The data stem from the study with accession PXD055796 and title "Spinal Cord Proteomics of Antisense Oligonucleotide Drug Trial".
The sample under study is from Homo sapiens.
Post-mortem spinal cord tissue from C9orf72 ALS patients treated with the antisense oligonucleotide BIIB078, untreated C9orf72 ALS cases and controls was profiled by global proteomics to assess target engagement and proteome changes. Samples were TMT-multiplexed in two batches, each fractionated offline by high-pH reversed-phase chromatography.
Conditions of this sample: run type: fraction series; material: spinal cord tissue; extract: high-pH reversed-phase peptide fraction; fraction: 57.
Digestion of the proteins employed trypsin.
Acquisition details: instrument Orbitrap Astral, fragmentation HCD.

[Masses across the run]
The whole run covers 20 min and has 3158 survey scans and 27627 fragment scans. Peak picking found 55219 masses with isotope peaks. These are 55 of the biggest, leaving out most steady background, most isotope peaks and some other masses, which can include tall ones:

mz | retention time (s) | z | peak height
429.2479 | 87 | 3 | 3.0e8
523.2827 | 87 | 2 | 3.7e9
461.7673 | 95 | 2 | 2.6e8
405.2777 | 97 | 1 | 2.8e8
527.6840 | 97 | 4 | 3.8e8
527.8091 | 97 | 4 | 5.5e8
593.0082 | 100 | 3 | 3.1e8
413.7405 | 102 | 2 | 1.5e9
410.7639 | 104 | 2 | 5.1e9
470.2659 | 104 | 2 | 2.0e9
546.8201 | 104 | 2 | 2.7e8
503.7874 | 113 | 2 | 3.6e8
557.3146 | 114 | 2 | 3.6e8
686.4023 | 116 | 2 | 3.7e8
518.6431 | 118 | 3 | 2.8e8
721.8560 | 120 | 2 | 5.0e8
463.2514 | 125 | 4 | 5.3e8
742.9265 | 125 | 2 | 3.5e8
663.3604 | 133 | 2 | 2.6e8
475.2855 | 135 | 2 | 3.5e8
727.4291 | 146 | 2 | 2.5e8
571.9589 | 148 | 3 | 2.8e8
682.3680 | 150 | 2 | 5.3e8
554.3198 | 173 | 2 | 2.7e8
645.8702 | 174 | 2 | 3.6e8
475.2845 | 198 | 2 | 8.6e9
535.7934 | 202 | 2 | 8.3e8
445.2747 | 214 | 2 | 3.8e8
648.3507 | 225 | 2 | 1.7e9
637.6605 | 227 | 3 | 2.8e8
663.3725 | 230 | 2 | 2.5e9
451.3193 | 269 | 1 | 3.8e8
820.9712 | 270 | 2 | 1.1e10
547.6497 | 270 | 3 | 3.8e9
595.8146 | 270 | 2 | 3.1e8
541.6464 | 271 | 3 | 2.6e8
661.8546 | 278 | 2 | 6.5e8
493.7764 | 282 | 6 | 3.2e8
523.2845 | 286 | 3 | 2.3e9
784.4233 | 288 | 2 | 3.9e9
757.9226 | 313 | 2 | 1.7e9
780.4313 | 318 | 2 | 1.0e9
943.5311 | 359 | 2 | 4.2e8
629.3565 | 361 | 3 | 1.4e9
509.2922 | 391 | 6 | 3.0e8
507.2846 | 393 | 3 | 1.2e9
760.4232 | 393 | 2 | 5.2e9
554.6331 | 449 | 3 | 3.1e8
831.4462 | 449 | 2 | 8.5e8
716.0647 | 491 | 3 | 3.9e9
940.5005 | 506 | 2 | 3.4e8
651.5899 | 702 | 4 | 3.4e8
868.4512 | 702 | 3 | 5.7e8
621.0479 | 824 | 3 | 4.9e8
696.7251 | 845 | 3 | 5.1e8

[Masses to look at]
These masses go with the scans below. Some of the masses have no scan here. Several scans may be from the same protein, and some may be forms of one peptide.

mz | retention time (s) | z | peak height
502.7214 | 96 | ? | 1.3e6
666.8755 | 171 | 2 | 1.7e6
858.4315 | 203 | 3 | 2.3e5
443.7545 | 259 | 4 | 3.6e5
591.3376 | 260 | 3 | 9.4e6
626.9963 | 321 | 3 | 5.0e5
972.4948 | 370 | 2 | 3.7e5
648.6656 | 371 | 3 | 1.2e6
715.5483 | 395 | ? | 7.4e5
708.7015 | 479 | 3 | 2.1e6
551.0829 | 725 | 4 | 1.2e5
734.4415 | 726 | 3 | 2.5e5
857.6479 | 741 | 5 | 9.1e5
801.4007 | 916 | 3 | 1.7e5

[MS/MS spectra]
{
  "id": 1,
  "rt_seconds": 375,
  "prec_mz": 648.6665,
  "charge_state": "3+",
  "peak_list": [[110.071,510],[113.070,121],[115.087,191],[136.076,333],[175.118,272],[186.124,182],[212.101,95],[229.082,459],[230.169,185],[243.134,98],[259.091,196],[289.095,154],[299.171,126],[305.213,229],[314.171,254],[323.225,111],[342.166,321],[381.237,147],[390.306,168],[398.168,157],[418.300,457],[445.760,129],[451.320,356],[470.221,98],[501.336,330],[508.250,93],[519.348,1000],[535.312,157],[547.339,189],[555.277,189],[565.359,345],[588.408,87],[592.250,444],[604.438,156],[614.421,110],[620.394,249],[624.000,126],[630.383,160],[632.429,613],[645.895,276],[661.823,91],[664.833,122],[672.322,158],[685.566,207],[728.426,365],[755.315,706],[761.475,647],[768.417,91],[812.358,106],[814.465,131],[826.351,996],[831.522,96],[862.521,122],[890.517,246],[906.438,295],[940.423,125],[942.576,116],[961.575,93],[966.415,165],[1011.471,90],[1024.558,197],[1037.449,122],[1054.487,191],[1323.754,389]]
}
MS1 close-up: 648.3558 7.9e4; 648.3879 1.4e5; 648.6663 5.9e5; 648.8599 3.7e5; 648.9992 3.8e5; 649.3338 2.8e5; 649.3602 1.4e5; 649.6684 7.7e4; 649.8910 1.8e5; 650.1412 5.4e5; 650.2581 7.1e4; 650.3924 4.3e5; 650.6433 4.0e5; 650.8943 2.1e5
Putative peptide: [+304.2071]-LTLEEAR[+0.9840]AYC[+57.0215]QER (very strong, 99%)
From: Brevican core protein (BCAN, Q96GW7)
Assigned peaks:
imm(Y) 136.08
y1 175.12
int LE 243.13
int EE 259.09
int C[+57.0215]Q 289.10
cleaved tag 305.21
a1 390.31
b1 418.30
b2-H2O 501.34
b2 519.35
y4 592.25
a3 604.44
b3-H2O 614.42
b3 632.43
y5 755.32
b4 761.48
y6 826.35
a5 862.52
b5 890.52
y7-NH3 966.42
y8-NH3 1037.45
y8 1054.49

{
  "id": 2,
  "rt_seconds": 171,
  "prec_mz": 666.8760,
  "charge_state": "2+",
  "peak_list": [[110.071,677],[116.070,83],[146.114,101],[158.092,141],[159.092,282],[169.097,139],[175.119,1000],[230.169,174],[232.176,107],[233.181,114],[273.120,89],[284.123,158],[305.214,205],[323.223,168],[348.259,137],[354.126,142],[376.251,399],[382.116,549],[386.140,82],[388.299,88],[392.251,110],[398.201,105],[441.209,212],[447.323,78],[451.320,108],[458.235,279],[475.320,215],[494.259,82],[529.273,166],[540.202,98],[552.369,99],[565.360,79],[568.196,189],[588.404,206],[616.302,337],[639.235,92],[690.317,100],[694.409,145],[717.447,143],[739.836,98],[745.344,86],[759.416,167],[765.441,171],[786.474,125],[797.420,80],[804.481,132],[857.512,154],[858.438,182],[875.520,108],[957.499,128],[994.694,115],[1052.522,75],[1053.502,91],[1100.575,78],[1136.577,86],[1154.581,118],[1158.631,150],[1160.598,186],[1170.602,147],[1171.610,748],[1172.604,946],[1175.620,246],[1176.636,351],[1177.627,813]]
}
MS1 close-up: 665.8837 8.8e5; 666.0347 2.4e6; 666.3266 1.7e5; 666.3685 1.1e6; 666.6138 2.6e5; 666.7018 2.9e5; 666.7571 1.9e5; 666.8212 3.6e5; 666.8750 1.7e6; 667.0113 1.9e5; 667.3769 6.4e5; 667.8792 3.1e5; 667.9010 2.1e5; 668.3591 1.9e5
Putative peptide: [+304.2071]-AVLESAPADR (very strong, 99%)
From: Ras-specific guanine nucleotide-releasing factor 2 (RASGRF2, O14827)
Assigned peaks:
y1-NH3 158.09
y1 175.12
y2-NH3 273.12
int PAD 284.12
cleaved tag 305.21
a1 348.26
b1 376.25
y4-NH3 441.21
a2 447.32
y4 458.24
b2 475.32
y5 529.27
b3 588.40
y6 616.30
b4 717.45
y7 745.34
b5-H2O 786.47
b5 804.48
b6-H2O 857.51
y8 858.44
b6 875.52
y9 957.50
b9 1158.63

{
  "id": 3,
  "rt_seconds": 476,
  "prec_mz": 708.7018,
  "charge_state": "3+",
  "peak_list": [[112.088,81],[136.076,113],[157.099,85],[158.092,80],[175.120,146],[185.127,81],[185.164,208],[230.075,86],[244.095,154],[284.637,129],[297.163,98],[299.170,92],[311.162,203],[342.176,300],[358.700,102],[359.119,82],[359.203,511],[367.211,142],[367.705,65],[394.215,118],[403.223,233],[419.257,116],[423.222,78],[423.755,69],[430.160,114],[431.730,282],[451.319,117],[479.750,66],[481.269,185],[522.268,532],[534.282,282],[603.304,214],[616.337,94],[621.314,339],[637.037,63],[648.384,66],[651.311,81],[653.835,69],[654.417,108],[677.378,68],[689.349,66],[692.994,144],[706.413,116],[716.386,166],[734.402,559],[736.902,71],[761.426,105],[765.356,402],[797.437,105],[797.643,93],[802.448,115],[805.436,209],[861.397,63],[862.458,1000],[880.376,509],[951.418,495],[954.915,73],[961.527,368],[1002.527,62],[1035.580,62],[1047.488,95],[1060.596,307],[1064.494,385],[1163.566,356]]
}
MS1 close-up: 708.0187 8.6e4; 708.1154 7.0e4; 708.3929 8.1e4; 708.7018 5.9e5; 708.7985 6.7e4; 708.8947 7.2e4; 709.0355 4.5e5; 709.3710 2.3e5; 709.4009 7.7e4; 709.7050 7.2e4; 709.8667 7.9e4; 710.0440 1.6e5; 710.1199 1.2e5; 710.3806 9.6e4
Putative peptide: [+304.2071]-NDSLAGVVIADNEYPSR (very strong, 99%)
From: Synaptobrevin homolog YKT6 (YKT6, O15498)
Assigned peaks:
imm(R-NH3) 112.09
imm(Y) 136.08
y1-NH3 158.09
y1 175.12
int LA 185.13
int DN 230.08
int NE 244.10
y3-NH3 342.18
int DNE 359.12
y3 359.20
b1 419.26
int ADNE 430.16
y4 522.27
b2 534.28
b3-H2O 603.30
b3 621.31
y5 651.31
b4-H2O 716.39
b4 734.40
y6 765.36
b5 805.44
b6 862.46
y7 880.38
y8 951.42
b7 961.53
y9-NH3 1047.49
b8 1060.60
y9 1064.49
y10 1163.57

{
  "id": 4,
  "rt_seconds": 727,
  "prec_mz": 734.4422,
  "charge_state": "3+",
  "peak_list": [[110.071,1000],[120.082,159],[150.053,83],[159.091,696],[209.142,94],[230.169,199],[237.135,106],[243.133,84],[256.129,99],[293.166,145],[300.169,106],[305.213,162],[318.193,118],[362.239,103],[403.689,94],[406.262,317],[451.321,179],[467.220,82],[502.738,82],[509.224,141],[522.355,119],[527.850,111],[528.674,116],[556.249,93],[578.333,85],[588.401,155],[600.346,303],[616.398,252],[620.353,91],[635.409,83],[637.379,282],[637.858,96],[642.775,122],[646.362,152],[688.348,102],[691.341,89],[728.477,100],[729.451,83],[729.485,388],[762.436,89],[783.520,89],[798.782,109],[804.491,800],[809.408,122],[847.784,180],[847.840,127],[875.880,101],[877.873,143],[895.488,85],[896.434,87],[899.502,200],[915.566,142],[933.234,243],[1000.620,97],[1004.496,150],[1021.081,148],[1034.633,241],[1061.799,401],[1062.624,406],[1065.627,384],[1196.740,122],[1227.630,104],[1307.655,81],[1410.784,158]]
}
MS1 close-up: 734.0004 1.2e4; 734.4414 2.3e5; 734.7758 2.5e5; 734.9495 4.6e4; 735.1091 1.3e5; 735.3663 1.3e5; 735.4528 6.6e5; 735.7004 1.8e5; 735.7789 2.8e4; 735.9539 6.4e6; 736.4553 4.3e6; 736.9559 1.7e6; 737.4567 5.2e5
Putative peptide: [+304.2071]-TPIIWFHVVPAANK[+304.2071] (very strong, 99%)
From: Partitioning defective 3 homolog (PARD3, Q8TEW0)
Assigned peaks:
imm(H) 110.07
imm(F) 120.08
imm(W) 159.09
int HV 237.14
int IW 300.17
cleaved tag 305.21
b1 406.26
y1 451.32
a3 588.40
b7^2 600.35
b3 616.40
b4 729.49
y5 804.49
b5 915.57
a6 1034.63
b6 1062.62

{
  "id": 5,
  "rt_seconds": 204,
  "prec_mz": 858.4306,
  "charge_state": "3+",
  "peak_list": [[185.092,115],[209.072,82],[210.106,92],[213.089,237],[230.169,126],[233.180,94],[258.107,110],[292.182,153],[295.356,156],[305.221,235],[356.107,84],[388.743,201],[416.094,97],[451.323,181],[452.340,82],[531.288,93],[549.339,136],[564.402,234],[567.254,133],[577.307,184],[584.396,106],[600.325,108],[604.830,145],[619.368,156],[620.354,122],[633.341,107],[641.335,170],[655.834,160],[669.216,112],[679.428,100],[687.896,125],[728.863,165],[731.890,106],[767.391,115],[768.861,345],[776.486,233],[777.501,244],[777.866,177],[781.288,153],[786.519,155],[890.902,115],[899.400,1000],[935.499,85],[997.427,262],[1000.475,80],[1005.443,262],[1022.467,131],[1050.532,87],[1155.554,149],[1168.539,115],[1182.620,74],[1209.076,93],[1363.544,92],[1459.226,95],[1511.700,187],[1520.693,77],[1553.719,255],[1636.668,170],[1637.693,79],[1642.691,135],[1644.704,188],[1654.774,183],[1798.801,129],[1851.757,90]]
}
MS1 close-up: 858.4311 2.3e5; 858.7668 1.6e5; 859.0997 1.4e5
Putative peptide: [+304.2071]-MRPYQSNQEDEDPDIK[+304.2071] (strong, 90%)
From: Ras-specific guanine nucleotide-releasing factor 2 (RASGRF2, O14827)
Assigned peaks:
y4^2 388.74
y1 451.32
y2 564.40
y3 679.43
b10-NH3^2 768.86
y4 776.49
b12^2 899.40
b14^2 1005.44
b6-NH3 1050.53
b10 1553.72

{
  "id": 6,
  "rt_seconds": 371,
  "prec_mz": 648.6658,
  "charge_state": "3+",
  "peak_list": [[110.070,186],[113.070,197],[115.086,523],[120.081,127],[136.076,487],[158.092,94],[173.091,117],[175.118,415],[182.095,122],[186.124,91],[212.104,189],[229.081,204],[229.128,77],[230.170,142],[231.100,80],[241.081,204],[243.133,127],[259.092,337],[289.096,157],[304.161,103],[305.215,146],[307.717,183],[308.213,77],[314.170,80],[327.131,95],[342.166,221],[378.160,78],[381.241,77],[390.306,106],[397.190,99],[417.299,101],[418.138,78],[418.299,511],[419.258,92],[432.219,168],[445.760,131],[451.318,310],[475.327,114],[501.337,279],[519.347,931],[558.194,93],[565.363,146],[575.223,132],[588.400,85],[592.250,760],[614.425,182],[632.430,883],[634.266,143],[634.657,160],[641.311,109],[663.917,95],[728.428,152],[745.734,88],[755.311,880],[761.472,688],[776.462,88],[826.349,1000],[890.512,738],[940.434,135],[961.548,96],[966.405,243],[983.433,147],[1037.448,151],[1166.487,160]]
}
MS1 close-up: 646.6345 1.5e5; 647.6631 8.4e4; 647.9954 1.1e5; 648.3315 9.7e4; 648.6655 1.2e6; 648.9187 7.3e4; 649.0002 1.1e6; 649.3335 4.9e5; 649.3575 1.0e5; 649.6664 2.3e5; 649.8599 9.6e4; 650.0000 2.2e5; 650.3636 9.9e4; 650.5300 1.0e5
The same precursor as scan 1 and at about the same time. Shared peaks include that scan's b2, b3, b4, b5, y1, y4, y5 and y6.
Putative peptide: [+304.2071]-LTLEEAR[+0.9840]AYC[+57.0215]QER (strong, 90%)
From: Brevican core protein (BCAN, Q96GW7)
Assigned peaks:
imm(Y) 136.08
y1-NH3 158.09
y1 175.12
int AR[+0.9840] 229.13
int EE-H2O 241.08
int LE 243.13
int EE 259.09
int C[+57.0215]Q 289.10
y2 304.16
cleaved tag 305.22
y5^2 378.16
a1 390.31
int C[+57.0215]QE 418.14
b1 418.30
y3 432.22
b2-H2O 501.34
b2 519.35
y4-NH3 575.22
y4 592.25
b3 632.43
y5 755.31
b4 761.47
y6 826.35
b5 890.51
b6 961.55
y7-NH3 966.41
y7 983.43
y8-NH3 1037.45
y9-NH3 1166.49

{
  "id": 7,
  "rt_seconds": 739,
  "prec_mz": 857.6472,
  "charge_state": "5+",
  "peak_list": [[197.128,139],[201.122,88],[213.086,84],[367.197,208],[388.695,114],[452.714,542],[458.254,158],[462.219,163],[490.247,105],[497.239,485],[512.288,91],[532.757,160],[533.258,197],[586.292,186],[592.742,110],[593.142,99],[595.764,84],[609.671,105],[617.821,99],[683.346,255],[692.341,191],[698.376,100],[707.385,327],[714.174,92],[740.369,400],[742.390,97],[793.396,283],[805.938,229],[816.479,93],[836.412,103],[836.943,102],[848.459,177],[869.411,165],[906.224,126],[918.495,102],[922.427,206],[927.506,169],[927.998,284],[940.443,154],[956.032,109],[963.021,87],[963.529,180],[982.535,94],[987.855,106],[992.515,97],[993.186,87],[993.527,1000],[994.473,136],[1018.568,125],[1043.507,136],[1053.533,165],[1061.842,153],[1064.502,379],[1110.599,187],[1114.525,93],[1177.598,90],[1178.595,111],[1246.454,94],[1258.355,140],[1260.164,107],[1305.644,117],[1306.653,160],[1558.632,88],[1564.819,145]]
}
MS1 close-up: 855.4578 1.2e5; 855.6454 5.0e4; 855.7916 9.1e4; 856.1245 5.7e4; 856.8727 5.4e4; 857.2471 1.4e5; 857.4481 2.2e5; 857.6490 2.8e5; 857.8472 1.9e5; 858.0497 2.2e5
Putative peptide: [+304.2071]-EEETEAAIGAPPTATEGPETK[+304.2071]PVLMALAEGPGAEGPR with an M+2 precursor (strong, 90%)
From: Transcription intermediary factor 1-beta (TRIM28, Q13263)
Assigned peaks:
int APPT 367.20
y10-NH3^2 462.22
int PVLMA 512.29
y6 586.29
y7 683.35
b3 692.34
y8 740.37
b4 793.40
y9 869.41
b5 922.43
y10 940.44
y27^3 993.19
y27^3 iso1 993.53
y11 1053.53
b7 1064.50
b8 1177.60
b8 iso1 1178.60
b10 1305.64
b10 iso1 1306.65
y16 1564.82

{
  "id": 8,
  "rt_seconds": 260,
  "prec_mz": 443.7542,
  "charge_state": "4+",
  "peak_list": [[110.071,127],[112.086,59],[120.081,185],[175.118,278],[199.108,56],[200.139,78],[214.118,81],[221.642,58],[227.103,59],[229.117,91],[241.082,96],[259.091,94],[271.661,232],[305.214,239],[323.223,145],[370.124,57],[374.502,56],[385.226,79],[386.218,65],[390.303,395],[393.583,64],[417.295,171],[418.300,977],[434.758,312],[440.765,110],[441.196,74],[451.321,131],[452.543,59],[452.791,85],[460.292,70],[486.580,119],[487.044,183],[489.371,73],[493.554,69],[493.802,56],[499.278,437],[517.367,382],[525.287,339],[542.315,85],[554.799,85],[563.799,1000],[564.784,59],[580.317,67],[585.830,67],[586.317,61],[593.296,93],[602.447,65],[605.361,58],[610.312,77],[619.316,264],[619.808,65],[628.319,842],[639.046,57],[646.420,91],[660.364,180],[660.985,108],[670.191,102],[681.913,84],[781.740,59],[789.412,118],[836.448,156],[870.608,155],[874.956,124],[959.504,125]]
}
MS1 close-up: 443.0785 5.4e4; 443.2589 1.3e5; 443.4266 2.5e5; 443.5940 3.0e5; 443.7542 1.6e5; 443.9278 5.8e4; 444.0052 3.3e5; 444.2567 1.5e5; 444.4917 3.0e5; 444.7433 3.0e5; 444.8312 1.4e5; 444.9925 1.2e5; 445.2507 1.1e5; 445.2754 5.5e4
Putative peptide: [+304.2071]-LVEEEVNIPNRR (very strong, 99%)
From: Methionine adenosyltransferase 2 subunit beta (MAT2B, Q9NZL9)
Assigned peaks:
imm(R-NH3) 112.09
y1 175.12
int VN 214.12
int VE 229.12
int EE-H2O 241.08
int EE 259.09
y4^2 271.66
cleaved tag 305.21
y6^2 385.23
a1 390.30
b1 418.30
y7^2 434.76
a2 489.37
y8^2 499.28
b2 517.37
y4-NH3 525.29
y4 542.32
y9-H2O^2 554.80
y9^2 563.80
y10-H2O^2 619.32
y10-NH3^2 619.81
y10^2 628.32

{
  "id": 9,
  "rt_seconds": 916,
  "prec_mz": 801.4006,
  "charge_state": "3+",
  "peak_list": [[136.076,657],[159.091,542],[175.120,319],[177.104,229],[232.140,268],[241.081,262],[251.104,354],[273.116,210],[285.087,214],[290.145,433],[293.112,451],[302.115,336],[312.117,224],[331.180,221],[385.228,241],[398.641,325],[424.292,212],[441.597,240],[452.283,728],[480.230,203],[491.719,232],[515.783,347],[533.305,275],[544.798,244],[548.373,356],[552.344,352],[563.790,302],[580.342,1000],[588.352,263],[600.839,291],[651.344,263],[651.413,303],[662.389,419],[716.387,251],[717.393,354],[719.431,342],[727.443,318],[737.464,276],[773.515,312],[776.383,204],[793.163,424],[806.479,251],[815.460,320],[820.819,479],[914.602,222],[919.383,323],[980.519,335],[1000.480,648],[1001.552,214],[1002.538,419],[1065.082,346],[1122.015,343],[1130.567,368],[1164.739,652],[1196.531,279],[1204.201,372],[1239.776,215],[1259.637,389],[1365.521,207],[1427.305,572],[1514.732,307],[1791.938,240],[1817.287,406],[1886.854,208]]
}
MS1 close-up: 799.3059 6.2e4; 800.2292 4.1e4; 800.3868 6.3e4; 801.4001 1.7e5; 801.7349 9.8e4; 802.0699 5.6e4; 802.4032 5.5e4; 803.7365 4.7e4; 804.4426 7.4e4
Putative peptide: [+304.2071]-FQVWDYEEGEVEALLDR (very strong, 99%)
From: 5-hydroxymethyl-dUMP N-hydrolase (DNPH1, O43598)
Assigned peaks:
imm(Y) 136.08
imm(W) 159.09
y1 175.12
y2-NH3 273.12
y2 290.15
a1 424.29
b1 452.28
a2 552.34
b2 580.34
a3 651.41
b3-NH3 662.39
y6 716.39
y7 815.46
b5 980.52
y10 1130.57
b13 1886.85

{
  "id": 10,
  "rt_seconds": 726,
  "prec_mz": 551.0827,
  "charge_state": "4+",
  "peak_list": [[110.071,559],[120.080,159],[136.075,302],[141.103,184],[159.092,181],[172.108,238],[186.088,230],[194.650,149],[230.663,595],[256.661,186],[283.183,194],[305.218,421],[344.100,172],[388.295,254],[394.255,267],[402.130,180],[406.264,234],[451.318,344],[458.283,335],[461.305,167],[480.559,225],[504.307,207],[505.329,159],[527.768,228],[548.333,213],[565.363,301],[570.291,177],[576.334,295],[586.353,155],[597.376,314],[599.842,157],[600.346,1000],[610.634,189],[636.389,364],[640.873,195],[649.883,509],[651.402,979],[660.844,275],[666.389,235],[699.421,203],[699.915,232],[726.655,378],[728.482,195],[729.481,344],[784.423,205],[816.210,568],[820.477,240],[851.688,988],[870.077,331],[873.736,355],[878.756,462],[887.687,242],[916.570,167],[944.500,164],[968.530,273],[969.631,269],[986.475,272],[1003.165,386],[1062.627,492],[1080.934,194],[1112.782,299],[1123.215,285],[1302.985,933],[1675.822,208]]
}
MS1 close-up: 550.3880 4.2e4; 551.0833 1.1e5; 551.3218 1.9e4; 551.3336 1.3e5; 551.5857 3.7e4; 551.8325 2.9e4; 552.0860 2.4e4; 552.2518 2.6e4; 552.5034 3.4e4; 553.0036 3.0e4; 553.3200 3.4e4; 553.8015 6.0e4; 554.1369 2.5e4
The same neutral mass as scan 4, in a different charge state and at about the same time. Recurring here: scan 4's b1, b4, b6, b7^2 and y1.
Putative peptide: [+304.2071]-TPIIWFHVVPAANK[+304.2071] (very strong, 99%)
From: Partitioning defective 3 homolog (PARD3, Q8TEW0)
Assigned peaks:
imm(H) 110.07
imm(F) 120.08
imm(W) 159.09
y2^2 283.18
b1 406.26
y1 451.32
y2-NH3 548.33
y2 565.36
b7^2 600.35
y3 636.39
b8-H2O^2 640.87
b8^2 649.88
b9^2 699.42
b4 729.48
b6 1062.63

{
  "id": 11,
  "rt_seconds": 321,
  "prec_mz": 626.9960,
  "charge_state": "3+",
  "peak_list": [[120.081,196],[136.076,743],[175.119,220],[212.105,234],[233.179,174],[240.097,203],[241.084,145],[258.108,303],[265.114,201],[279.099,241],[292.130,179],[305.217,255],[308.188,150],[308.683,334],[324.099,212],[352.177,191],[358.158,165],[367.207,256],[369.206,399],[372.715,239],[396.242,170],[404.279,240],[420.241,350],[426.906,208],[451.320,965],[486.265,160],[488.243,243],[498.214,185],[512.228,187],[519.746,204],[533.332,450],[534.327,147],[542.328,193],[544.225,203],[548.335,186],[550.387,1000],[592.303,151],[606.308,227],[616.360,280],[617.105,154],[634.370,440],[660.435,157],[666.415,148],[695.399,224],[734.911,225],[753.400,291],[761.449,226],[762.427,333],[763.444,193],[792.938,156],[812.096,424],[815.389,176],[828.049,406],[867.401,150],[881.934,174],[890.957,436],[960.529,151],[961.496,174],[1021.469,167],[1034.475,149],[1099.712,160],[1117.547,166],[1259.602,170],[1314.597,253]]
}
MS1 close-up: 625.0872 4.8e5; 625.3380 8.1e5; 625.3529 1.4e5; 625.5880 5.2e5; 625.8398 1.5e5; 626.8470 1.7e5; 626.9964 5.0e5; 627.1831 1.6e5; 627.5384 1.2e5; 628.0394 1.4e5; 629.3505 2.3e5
Putative peptide: [+304.2071]-DLTQEC[+57.0215]YDVK[+304.2071] (very strong, 98%)
From: Scavenger receptor class A member 3 (SCARA3, Q6AZY7)
Assigned peaks:
imm(Y) 136.08
b1 420.24
y1 451.32
b2 533.33
y2 550.39
b3-H2O 616.36
b3 634.37
b4 762.43
b6-NH3 1034.48
y6 1117.55

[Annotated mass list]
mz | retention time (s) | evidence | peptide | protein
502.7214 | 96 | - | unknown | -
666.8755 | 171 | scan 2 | [+304.2071]-AVLESAPADR | RASGRF2
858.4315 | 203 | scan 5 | [+304.2071]-MRPYQSNQEDEDPDIK[+304.2071] | RASGRF2
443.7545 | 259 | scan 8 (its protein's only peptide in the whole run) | [+304.2071]-LVEEEVNIPNRR | MAT2B (rests on one peptide)
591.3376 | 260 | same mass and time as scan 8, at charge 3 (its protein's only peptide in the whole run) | [+304.2071]-LVEEEVNIPNRR | MAT2B (rests on one peptide)
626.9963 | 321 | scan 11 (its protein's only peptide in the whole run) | [+304.2071]-DLTQEC[+57.0215]YDVK[+304.2071] | SCARA3 (rests on one peptide)
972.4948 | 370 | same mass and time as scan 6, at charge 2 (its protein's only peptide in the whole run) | [+304.2071]-LTLEEAR[+0.9840]AYC[+57.0215]QER | BCAN (rests on one peptide)
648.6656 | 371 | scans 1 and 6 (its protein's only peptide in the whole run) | [+304.2071]-LTLEEAR[+0.9840]AYC[+57.0215]QER | BCAN (rests on one peptide)
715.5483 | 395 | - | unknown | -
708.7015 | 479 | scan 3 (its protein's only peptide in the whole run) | [+304.2071]-NDSLAGVVIADNEYPSR | YKT6 (rests on one peptide)
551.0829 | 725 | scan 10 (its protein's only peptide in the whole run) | [+304.2071]-TPIIWFHVVPAANK[+304.2071] | PARD3 (rests on one peptide)
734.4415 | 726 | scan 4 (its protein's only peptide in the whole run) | [+304.2071]-TPIIWFHVVPAANK[+304.2071] | PARD3 (rests on one peptide)
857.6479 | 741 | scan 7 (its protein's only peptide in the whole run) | [+304.2071]-EEETEAAIGAPPTATEGPETK[+304.2071]PVLMALAEGPGAEGPR with an M+2 precursor | TRIM28 (rests on one peptide)
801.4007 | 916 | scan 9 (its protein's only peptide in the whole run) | [+304.2071]-FQVWDYEEGEVEALLDR | DNPH1 (rests on one peptide)

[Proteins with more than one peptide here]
- Scans 2 and 5: 2 peptides of Ras-specific guanine nucleotide-releasing factor 2 (RASGRF2, O14827). These scans cover residues 192-207 and 824-833 of its 1237 residues.